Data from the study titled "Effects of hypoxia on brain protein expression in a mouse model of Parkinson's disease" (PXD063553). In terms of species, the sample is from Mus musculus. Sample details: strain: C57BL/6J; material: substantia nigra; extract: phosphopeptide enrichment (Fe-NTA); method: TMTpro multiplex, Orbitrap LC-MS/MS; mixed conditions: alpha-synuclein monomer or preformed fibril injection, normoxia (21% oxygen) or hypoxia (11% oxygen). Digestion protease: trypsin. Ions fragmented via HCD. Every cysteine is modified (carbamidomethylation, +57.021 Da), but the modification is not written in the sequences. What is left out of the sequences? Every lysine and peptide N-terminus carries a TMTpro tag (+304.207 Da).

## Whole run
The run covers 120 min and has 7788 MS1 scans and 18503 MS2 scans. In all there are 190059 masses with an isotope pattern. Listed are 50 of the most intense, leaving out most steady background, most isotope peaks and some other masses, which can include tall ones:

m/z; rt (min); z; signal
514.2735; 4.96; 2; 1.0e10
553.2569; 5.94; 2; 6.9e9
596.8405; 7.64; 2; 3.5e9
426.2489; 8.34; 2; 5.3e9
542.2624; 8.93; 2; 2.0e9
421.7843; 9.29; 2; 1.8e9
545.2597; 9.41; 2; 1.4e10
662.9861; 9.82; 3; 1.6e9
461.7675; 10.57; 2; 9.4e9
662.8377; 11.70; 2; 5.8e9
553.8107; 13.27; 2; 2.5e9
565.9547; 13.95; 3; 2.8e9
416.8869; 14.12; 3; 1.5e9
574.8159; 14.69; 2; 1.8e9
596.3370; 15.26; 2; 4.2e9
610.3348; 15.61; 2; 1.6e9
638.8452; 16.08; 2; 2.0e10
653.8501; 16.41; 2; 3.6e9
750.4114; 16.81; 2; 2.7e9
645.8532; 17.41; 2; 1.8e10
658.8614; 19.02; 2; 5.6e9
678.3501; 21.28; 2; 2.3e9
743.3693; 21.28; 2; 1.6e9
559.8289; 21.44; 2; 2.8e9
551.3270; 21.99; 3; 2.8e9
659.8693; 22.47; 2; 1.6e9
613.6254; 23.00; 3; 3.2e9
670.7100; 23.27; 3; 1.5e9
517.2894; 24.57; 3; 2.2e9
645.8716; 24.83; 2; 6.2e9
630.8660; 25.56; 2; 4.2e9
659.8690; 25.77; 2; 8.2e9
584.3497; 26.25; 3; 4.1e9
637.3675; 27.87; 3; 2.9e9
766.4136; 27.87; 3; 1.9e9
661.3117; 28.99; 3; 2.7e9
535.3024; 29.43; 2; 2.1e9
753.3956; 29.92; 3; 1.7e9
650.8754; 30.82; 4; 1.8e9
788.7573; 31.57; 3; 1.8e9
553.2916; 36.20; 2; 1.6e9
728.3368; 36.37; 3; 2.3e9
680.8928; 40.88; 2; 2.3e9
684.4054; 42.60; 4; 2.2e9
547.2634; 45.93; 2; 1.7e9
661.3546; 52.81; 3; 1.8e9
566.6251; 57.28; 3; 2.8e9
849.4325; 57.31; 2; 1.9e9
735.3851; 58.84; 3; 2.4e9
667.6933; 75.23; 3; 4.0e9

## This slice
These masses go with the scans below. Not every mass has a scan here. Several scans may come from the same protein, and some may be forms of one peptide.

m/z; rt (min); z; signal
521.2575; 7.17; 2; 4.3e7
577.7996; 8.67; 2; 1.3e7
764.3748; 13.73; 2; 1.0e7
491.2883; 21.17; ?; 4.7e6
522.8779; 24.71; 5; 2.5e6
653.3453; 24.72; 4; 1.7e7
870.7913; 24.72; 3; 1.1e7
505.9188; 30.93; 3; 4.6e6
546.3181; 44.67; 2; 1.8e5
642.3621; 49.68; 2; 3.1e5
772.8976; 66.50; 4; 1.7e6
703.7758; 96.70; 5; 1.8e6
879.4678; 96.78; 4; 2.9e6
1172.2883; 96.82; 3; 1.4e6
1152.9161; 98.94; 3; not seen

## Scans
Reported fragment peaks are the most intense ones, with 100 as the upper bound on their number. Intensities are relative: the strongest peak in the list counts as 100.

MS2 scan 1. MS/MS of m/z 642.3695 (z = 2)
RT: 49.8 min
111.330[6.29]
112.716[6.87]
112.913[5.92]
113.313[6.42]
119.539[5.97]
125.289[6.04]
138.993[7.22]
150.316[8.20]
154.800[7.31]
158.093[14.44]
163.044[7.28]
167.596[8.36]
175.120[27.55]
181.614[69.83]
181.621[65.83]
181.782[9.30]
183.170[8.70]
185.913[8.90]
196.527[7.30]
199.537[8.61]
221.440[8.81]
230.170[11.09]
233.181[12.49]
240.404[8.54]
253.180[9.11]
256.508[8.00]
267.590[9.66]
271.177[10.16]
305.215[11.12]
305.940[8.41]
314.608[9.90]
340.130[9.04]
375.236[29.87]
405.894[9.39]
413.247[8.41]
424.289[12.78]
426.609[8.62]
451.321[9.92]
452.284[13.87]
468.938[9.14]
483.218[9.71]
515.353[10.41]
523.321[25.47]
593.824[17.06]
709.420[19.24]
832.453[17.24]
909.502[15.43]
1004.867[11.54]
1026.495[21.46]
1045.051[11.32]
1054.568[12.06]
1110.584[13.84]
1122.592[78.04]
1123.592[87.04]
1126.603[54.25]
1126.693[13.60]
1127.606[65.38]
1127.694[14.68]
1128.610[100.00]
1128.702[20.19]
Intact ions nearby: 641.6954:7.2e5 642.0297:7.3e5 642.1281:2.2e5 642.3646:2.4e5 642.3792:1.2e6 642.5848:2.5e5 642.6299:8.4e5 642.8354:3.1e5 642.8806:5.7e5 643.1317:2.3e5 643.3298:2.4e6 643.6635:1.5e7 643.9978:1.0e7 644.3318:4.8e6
Sequence: FAVSAESLR (prob. 0.60)
Fragment assignments: 375.236 = y3 | 175.120 = y1 | 523.321 = b2 | 709.420 = b4 | 832.453 = y8 | 909.502 = b6 | 158.093 = y1-NH3 | 452.284 = b1 | 424.289 = a1 | 305.215 = cleaved tag | 271.177 = y2-NH3

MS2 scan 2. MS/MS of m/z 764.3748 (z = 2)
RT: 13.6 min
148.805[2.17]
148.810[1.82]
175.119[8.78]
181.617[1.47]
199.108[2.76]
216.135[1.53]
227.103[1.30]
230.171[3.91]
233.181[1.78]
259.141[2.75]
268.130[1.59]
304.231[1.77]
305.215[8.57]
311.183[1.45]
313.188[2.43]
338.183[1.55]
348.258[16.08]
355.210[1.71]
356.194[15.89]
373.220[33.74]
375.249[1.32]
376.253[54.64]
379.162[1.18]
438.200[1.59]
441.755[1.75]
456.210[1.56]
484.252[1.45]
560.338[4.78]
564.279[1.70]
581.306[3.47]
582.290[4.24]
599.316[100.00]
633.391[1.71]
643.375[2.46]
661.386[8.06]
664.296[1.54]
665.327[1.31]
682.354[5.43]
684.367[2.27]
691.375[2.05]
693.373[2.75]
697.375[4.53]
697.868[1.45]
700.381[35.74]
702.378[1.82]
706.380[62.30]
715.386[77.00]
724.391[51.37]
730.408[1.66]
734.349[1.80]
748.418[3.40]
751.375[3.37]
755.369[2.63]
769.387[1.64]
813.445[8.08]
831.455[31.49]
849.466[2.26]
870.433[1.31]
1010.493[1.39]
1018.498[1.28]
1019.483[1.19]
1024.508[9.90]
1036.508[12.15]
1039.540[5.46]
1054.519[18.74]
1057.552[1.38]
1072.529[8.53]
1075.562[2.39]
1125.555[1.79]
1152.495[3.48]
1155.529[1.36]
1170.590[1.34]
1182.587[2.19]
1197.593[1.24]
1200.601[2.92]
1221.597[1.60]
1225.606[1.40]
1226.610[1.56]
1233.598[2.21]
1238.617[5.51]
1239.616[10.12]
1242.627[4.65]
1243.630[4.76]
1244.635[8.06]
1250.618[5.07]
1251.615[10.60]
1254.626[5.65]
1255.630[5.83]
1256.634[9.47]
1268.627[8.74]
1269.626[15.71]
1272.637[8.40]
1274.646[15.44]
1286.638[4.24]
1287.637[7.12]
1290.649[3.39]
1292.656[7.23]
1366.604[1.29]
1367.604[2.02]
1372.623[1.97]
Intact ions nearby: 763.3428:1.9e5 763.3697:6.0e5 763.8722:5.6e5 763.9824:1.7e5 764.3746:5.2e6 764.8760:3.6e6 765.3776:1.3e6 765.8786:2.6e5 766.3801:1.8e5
Sequence: APSTST[Phospho]PEPTR (prob. 0.99)
Fragment assignments: 599.316 = y5 | 715.386 = parent-H3PO4²⁺ | 376.253 = b1 | 373.220 = y3 | 831.455 = b6-H3PO4 | 1054.519 = y10-H3PO4 | 348.258 = a1 | 356.194 = y3-NH3 | 175.119 = y1 | 305.215 = cleaved tag | 661.386 = b4 | 682.354 = y6-H3PO4 | 560.338 = b3 | 582.290 = y5-NH3 | 1152.495 = y10 | 581.306 = y5-H2O | 748.418 = b5 | 199.108 = internal PT | 259.141 = y2-NH3 | 755.369 = parent-H2O²⁺ | 643.375 = b4-H2O | 355.210 = y3-H2O | 633.391 = a4 | 730.408 = b5-H2O | 769.387 = y7-H3PO4 | 484.252 = y4-H2O | 1057.552 = b8-H3PO4 | 1155.529 = b8 | 870.433 = y8-H3PO4 | 227.103 = internal PE

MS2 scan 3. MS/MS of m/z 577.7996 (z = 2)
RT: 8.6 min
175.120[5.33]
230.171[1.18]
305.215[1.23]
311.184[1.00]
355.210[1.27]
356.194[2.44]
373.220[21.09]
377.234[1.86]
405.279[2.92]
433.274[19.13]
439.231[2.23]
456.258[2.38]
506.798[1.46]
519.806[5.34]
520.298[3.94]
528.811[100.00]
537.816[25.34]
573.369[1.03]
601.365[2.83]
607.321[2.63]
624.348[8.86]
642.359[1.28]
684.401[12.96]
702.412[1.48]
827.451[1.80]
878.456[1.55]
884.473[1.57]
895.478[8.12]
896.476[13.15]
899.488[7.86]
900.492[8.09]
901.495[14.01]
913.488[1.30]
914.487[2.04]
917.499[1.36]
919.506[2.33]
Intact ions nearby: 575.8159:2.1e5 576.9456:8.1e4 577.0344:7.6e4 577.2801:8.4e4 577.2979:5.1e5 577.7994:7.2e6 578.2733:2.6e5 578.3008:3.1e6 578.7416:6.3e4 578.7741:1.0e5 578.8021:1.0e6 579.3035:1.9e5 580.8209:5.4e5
Sequence: QPAT[Phospho]PTR (prob. 0.98)
Fragment assignments: 528.811 = parent-H3PO4²⁺ | 373.220 = y3 | 433.274 = b1 | 684.401 = b4-H3PO4 | 624.348 = y6-H3PO4 | 175.120 = y1 | 405.279 = a1 | 601.365 = b3 | 356.194 = y3-NH3 | 456.258 = y4-H3PO4 | 355.210 = y3-H2O | 305.215 = cleaved tag | 573.369 = a3

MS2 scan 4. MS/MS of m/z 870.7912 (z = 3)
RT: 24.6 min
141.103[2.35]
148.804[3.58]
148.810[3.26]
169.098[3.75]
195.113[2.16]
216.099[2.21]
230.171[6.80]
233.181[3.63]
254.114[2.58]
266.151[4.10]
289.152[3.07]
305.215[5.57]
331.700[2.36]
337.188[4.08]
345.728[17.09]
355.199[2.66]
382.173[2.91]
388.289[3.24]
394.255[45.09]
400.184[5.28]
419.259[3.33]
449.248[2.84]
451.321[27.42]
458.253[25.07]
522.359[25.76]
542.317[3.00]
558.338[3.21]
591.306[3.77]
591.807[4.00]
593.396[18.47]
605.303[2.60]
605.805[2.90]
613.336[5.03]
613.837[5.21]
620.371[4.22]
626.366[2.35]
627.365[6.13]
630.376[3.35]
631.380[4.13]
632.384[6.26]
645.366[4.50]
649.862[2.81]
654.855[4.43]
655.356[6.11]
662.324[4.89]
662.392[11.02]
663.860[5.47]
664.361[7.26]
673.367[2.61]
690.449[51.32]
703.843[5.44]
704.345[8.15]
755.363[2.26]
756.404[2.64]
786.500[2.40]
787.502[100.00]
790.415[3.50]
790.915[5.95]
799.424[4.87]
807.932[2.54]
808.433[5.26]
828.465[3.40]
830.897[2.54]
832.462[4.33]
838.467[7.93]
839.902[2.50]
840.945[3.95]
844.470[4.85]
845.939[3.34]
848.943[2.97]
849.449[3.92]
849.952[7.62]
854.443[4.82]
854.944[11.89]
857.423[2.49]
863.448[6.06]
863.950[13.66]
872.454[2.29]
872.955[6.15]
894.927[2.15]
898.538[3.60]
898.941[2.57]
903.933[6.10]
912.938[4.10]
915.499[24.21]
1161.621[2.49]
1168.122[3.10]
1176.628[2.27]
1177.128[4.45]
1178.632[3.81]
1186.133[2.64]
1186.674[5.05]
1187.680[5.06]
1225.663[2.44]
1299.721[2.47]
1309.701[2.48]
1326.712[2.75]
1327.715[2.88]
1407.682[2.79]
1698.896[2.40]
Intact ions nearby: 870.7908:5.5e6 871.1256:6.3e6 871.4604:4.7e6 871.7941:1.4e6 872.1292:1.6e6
Sequence: NSRPSS[Phospho]PVNTPSSQPPAAK (prob. 0.85); NSRPS[Phospho]SPVNTPSSQPPAAK (prob. 0.15)
The site of the modification is ambiguous.
Fragment assignments for the leading candidate: 787.502 = y5 | 690.449 = y4 | 394.255 = y5²⁺ | 451.321 = y1 | 522.359 = y2 | 458.253 = b6-H3PO4²⁺ | 915.499 = b6-H3PO4 | 593.396 = y3 | 345.728 = y4²⁺ | 662.392 = b3 | 704.345 = b10-H2O²⁺ 13C | 664.361 = b10-H3PO4²⁺ 13C | 863.448 = b14-H3PO4²⁺ | 305.215 = cleaved tag | 663.860 = b10-H3PO4²⁺ | 703.843 = b10-H2O²⁺ | 400.184 = internal NTPS | 613.837 = b9-H3PO4²⁺ 13C | 1187.680 = y9 13C | 1186.674 = y9 | 613.336 = b9-H3PO4²⁺ | 662.324 = b9²⁺ | 799.424 = b13-H3PO4²⁺ | 645.366 = b3-NH3 | 266.151 = internal PPA | 337.188 = internal PPAA | 169.098 = internal PA | 898.538 = y6-NH3 | 828.465 = b5-H2O | 419.259 = b1 | 605.805 = b8²⁺ 13C | 1327.715 = b10-H3PO4 13C | 1326.712 = b10-H3PO4 | 605.303 = b8²⁺ | 1225.663 = b9-H3PO4 | 331.700 = b3²⁺ | 141.103 = internal PA-CO | 216.099 = internal NT | 195.113 = internal PP

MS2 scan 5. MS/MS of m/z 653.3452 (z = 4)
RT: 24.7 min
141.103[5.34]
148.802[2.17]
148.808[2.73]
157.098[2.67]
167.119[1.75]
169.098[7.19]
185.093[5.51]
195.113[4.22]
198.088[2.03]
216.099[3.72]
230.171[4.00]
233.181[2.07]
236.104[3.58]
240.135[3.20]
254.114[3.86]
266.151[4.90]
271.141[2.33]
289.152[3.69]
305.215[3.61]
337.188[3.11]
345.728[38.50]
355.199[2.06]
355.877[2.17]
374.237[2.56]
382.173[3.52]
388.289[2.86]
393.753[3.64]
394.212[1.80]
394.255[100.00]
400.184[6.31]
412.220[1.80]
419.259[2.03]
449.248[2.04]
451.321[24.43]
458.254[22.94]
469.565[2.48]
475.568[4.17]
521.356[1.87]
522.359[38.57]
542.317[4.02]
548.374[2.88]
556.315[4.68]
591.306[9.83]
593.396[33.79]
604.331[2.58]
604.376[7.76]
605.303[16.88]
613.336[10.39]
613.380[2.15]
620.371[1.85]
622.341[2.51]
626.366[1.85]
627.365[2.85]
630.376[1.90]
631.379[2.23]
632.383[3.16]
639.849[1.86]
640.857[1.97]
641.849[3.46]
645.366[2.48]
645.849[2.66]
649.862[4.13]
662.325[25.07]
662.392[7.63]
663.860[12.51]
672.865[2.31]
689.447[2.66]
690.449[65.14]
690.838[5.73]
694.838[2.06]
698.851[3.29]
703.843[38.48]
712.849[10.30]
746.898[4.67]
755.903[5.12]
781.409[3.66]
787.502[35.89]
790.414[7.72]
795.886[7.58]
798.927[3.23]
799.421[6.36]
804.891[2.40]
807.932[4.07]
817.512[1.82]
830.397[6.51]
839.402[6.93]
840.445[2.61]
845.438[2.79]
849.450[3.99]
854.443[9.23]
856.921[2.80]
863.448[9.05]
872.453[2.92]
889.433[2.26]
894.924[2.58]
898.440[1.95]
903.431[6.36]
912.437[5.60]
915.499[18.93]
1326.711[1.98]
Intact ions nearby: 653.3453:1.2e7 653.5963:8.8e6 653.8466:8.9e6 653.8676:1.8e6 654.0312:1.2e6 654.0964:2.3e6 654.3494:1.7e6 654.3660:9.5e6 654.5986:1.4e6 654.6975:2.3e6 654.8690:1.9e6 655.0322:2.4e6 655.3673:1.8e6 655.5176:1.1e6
The same neutral mass as scan 4, at another charge and at about the same time. Shared peaks include scan 4's b9²⁺, y1, y2, y3, y4, y4²⁺, y5 and y5²⁺.
Sequence: NSRPSS[Phospho]PVNTPSSQPPAAK (prob. 0.80); NSRPS[Phospho]SPVNTPSSQPPAAK (prob. 0.20)
The site of the modification is ambiguous.
Fragment assignments for the leading candidate: 394.255 = y5²⁺ | 690.449 = y4 | 522.359 = y2 | 345.728 = y4²⁺ | 703.843 = b10-H2O²⁺ | 787.502 = y5 | 593.396 = y3 | 662.325 = b9²⁺ | 451.321 = y1 | 458.254 = b6-H3PO4²⁺ | 915.499 = b6-H3PO4 | 605.303 = b8²⁺ | 663.860 = b10-H3PO4²⁺ | 613.336 = b9-H3PO4²⁺ | 712.849 = b10²⁺ | 863.448 = b14-H3PO4²⁺ | 662.392 = b3 | 795.886 = b12-H2O²⁺ | 169.098 = internal PA | 839.402 = b13-H2O²⁺ | 799.421 = b13-H3PO4²⁺ | 903.431 = b14-H2O²⁺ | 400.184 = internal NTPS | 912.437 = b14²⁺ | 185.093 = internal PS | 141.103 = internal PA-CO | 755.903 = b12-H3PO4²⁺ | 266.151 = internal PPA | 556.315 = b8-H3PO4²⁺ | 195.113 = internal PP | 216.099 = internal NT | 305.215 = cleaved tag | 240.135 = internal PAA | 337.188 = internal PPAA | 157.098 = internal PS-CO | 645.366 = b3-NH3 | 804.891 = b12²⁺ | 198.088 = internal NT-H2O | 419.259 = b1 | 1326.711 = b10-H3PO4 | 412.220 = internal PVNT | 394.212 = internal QPPA | 167.119 = internal PP-CO

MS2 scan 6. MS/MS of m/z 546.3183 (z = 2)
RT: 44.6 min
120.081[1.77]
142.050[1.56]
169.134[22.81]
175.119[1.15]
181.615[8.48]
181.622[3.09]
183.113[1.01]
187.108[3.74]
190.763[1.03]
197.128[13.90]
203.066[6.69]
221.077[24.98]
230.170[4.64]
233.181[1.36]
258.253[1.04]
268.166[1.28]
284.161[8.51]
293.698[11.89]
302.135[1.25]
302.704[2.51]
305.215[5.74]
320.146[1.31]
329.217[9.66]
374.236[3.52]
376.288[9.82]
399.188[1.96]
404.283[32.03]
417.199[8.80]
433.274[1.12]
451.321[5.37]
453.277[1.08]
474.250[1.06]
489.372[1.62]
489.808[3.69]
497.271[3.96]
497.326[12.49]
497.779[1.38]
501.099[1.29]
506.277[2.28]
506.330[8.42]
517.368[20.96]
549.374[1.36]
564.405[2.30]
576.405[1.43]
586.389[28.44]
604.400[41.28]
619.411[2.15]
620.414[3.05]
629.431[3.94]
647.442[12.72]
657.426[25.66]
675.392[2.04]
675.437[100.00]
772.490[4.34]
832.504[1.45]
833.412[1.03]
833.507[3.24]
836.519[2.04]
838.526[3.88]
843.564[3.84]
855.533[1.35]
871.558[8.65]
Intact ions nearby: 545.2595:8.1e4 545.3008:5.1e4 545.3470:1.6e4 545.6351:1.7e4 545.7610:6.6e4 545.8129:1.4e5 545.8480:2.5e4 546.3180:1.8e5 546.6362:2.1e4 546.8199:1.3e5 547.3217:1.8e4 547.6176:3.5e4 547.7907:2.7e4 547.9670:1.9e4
Sequence: VISAPVSD (prob. 0.99)
Fragment assignments: 675.437 = b4 | 604.400 = b3 | 404.283 = b1 | 586.389 = b3-H2O | 657.426 = b4-H2O | 221.077 = y2 | 169.134 = internal PV-CO | 517.368 = b2 | 197.128 = internal PV | 647.442 = a4 | 376.288 = a1 | 417.199 = y4 | 871.558 = b6 | 284.161 = internal PVS | 203.066 = y2-H2O | 305.215 = cleaved tag | 772.490 = b5 | 843.564 = a6 | 187.108 = internal VS | 399.188 = y4-H2O | 489.372 = a2 | 576.405 = a3 | 320.146 = y3 | 268.166 = internal APV | 302.135 = y3-H2O

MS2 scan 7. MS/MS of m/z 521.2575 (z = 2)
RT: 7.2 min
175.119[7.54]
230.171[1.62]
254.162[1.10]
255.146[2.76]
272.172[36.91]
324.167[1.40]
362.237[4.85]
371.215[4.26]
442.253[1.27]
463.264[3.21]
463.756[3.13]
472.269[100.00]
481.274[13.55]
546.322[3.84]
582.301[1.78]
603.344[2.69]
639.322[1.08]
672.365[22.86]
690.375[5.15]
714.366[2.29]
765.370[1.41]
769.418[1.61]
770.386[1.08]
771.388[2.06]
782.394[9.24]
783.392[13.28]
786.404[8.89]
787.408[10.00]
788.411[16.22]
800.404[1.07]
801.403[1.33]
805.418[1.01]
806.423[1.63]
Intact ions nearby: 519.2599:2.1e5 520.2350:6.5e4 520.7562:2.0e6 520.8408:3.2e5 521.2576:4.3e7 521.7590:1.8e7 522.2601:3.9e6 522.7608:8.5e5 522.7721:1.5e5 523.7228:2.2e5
Sequence: GPSGS[Phospho]PR (prob. 0.99)
Fragment assignments: 472.269 = parent-H3PO4²⁺ | 272.172 = y2 | 672.365 = b5-H3PO4 | 175.119 = y1 | 362.237 = b1 | 546.322 = b3 | 255.146 = y2-NH3 | 603.344 = b4 | 582.301 = y6-H3PO4 | 769.418 = b6-H3PO4 | 254.162 = y2-H2O

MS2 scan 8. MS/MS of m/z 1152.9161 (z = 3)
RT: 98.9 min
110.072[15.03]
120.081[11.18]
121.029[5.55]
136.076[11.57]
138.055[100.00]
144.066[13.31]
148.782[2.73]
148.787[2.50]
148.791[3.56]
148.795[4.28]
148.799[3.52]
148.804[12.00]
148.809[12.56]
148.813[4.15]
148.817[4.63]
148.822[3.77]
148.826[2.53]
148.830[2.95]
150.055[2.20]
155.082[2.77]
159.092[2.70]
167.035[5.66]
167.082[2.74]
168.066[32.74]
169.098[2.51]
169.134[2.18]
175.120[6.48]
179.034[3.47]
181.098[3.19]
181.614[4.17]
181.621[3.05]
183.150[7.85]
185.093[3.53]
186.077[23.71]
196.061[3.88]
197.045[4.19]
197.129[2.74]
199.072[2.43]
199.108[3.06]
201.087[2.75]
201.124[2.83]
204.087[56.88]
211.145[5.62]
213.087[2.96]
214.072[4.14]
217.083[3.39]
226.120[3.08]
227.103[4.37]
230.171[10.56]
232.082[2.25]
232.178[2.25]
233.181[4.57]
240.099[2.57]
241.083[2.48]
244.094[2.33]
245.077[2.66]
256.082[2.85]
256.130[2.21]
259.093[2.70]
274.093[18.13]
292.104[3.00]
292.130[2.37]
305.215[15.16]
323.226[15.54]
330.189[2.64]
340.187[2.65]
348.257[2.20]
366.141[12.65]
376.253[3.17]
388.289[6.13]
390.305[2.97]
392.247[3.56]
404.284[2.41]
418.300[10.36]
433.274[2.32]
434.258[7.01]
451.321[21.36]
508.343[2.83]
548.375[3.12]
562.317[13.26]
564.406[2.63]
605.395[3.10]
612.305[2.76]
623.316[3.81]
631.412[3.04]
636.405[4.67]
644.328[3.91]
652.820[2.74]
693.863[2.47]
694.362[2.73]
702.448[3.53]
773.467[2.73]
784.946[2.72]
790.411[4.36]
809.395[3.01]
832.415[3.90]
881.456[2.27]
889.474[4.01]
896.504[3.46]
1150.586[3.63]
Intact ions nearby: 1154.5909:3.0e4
Sequence: SCAWPTSNFSPLPPSPPIM[Oxidation]ISS[Phospho]PPGK (prob. 0.45); SCAWPTSNFSPLPPSPPIM[Oxidation]IS[Phospho]SPPGK (prob. 0.15); SCAWPTSNFSPLPPS[Phospho]PPIM[Oxidation]ISSPPGK (prob. 0.10); SCAWPTSNFS[Phospho]PLPPSPPIM[Oxidation]ISSPPGK (prob. 0.10)
The site of the modification is ambiguous.
Fragment assignments for the leading candidate: 451.321 = y1 | 305.215 = cleaved tag | 120.081 = immonium F | 623.316 = b3 | 392.247 = b1 | 702.448 = y4 | 605.395 = y3 | 809.395 = b4 | 508.343 = y2 | 159.092 = immonium W

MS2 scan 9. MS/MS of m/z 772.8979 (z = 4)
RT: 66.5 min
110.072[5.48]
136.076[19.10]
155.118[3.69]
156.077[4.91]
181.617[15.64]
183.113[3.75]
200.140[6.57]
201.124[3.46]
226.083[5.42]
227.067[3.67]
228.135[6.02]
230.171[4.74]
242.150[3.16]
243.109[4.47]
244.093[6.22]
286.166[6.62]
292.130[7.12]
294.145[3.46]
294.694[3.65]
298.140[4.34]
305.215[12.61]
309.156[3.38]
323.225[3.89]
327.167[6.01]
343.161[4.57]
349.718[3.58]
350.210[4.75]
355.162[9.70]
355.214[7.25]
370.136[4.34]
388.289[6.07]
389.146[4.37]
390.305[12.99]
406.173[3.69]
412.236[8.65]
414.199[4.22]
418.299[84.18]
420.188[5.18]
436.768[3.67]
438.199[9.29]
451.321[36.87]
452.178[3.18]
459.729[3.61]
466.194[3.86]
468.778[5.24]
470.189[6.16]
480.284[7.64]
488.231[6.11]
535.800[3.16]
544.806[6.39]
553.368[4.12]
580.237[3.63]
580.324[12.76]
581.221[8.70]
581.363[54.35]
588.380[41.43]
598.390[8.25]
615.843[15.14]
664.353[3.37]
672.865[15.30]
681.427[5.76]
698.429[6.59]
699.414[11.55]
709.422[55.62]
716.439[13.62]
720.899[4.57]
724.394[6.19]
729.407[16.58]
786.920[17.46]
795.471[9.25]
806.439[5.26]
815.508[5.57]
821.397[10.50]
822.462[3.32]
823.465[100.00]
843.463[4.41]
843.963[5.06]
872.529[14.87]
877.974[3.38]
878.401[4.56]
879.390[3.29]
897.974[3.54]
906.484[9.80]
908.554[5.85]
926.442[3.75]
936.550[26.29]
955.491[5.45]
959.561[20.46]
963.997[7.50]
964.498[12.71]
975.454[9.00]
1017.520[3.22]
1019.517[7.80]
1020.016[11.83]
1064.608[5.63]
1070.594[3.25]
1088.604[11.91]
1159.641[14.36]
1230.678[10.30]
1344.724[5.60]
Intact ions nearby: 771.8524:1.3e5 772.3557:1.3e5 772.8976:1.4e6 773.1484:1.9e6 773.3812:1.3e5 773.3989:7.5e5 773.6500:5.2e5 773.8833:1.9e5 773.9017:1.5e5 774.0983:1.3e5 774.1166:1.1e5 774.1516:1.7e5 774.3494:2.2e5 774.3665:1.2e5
Sequence: IYQNIQDGS[Phospho]LDLNAAESGVQHK (prob. 0.99)
Fragment assignments: 823.465 = b4 | 418.299 = b1 | 709.422 = b3 | 581.363 = b2 | 588.380 = y2 | 451.321 = y1 | 936.550 = b5 | 959.561 = y6 | 136.076 = immonium Y | 786.920 = y12²⁺ | 729.407 = y11²⁺ | 672.865 = y10²⁺ | 615.843 = y9²⁺ | 872.529 = y5 | 1159.641 = y8 | 716.439 = y3 | 390.305 = a1 | 580.324 = y8²⁺ | 964.498 = y16-H3PO4²⁺ 13C | 305.215 = cleaved tag | 1088.604 = y7 | 699.414 = y3-NH3 | 1230.678 = y9 | 906.484 = y15-H3PO4²⁺ | 795.471 = a4 | 480.284 = y6²⁺ | 963.997 = y16-H3PO4²⁺ | 292.130 = internal YQ | 698.429 = y3-H2O | 200.140 = internal NI-CO | 544.806 = y7²⁺ | 244.093 = internal QD | 228.135 = internal NI | 908.554 = a5 | 681.427 = a3 | 1064.608 = b6 | 1344.724 = y10 | 815.508 = y4 | 110.072 = immonium H | 806.439 = b4-NH3 | 843.963 = y13²⁺ 13C | 350.210 = y3-NH3²⁺ | 343.161 = internal DLN | 720.899 = y11-NH3²⁺ | 243.109 = internal QN | 843.463 = y13²⁺ | 414.199 = internal IQDG | 553.368 = a2 | 406.173 = internal YQN | 436.768 = y5²⁺ | 294.694 = y2²⁺ | 877.974 = y14-H3PO4²⁺ | 664.353 = y10-NH3²⁺ | 1070.594 = y7-H2O | 242.150 = internal IQ | 535.800 = y7-H2O²⁺

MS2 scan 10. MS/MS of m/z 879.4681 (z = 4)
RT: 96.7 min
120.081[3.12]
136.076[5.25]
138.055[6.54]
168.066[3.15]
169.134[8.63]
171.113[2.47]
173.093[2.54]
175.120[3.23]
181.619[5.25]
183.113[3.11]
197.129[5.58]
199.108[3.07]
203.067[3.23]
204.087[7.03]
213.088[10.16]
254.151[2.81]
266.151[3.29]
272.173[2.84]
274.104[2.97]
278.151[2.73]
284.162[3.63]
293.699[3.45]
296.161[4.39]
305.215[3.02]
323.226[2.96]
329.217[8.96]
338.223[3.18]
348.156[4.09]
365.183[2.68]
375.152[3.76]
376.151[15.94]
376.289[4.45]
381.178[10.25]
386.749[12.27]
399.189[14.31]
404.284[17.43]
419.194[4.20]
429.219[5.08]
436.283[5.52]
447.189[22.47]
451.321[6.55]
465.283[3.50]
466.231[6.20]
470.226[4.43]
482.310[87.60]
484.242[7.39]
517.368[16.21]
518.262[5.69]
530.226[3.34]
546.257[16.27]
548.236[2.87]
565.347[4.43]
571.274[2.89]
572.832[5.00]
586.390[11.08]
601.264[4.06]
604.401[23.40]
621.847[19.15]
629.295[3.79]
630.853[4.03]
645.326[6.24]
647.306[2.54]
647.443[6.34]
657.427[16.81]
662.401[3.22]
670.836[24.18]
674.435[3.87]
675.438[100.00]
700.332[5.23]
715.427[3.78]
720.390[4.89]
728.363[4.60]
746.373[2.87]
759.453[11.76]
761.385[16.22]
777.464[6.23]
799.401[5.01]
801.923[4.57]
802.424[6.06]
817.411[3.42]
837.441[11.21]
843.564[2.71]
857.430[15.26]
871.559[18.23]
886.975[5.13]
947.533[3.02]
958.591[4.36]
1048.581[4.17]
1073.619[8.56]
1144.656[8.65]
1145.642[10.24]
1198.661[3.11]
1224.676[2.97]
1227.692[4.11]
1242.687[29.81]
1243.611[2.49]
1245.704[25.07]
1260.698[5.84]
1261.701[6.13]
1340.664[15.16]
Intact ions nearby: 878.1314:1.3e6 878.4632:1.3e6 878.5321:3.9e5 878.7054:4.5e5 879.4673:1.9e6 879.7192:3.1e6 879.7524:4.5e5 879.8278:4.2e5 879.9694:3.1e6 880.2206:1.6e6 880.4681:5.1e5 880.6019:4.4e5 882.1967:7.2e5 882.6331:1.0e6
Relative to scan 6, the neutral mass is about 2423.22 Da heavier. The peaks in common include scan 6's b1, b2, b3, b4 and b6.
Sequence: VISAPVSDATPDYAVVTALPPTSTPPT[Phospho]PPLR (prob. 0.98)
Fragment assignments: 675.438 = b4 | 482.310 = y4 | 1242.687 = y12-H3PO4 | 1245.704 = b10 | 670.836 = y12²⁺ | 604.401 = b3 | 447.189 = internal PDYA | 621.847 = y12-H3PO4²⁺ | 871.559 = b6 | 404.284 = b1 | 657.427 = b4-H2O | 546.257 = internal PDYAV | 517.368 = b2 | 376.151 = internal PDY | 857.430 = y7 | 1340.664 = y12 | 399.189 = internal PVSD | 759.453 = y7-H3PO4 | 586.390 = b3-H2O | 1145.642 = y11-H3PO4 | 213.088 = internal PD | 1144.656 = b9 | 169.134 = internal PV-CO | 1073.619 = b8 | 484.242 = internal PPTST | 647.443 = a4 | 645.326 = internal PDYAVV | 197.129 = internal PV | 136.076 = immonium Y | 429.219 = y7²⁺ | 376.289 = a1 | 470.226 = internal PVSDA | 565.347 = y5-H3PO4 | 296.161 = internal PPT | 958.591 = b7 | 1048.581 = y10-H3PO4 | 1227.692 = b10-H2O | 375.152 = internal SDAT | 284.162 = internal PVS | 465.283 = y4-NH3 | 266.151 = internal PVS-H2O | 175.120 = y1 | 203.067 = internal SD | 662.401 = y6-H3PO4 | 199.108 = internal TP | 947.533 = y9-H3PO4 | 305.215 = cleaved tag | 274.104 = internal SDA | 571.274 = internal PVSDAT | 278.151 = internal PPT-H2O | 843.564 = a6 | 173.093 = internal AT | 1243.611 = y11 | 171.113 = internal AV

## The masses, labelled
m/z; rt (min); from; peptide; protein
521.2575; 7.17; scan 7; GPSGS[Phospho]PR; Dync1li2
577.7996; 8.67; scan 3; QPAT[Phospho]PTR; Dync1li2 (or a close relative)
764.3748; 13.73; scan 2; APSTST[Phospho]PEPTR; Enah
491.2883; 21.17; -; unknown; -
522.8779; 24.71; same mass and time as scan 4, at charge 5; NSRPSS[Phospho]PVNTPSSQPPAAK (site uncertain); Enah
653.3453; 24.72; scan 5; NSRPSS[Phospho]PVNTPSSQPPAAK (site uncertain); Enah
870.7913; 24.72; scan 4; NSRPSS[Phospho]PVNTPSSQPPAAK (site uncertain); Enah
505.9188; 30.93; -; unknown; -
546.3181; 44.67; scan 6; VISAPVSD; Enah
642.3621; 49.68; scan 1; FAVSAESLR (uncertain); Dync1li2, if the peptide is right
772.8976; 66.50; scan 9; IYQNIQDGS[Phospho]LDLNAAESGVQHK; Rab14
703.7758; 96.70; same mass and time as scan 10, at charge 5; VISAPVSDATPDYAVVTALPPTSTPPT[Phospho]PPLR; Enah
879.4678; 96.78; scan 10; VISAPVSDATPDYAVVTALPPTSTPPT[Phospho]PPLR; Enah
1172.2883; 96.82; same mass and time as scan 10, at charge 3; VISAPVSDATPDYAVVTALPPTSTPPT[Phospho]PPLR; Enah
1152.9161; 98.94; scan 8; SCAWPTSNFSPLPPSPPIM[Oxidation]ISS[Phospho]PPGK (site uncertain); Enah

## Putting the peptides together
- Scans 2, 4, 5, 6, 8 and 10: 5 peptides of Protein enabled homolog (Enah, Q03173). These scans cover residues 289-319, 350-394 and 716-726 of its 802 residues.
- Scans 3 and 7: 2 peptides of Cytoplasmic dynein 1 light intermediate chain 2 (Dync1li2, Q6PDL0). These scans cover residues 373-379 and 387-393 of its 492 residues. 1 of the peptides could also come from a close relative. Scan 1 may belong here too.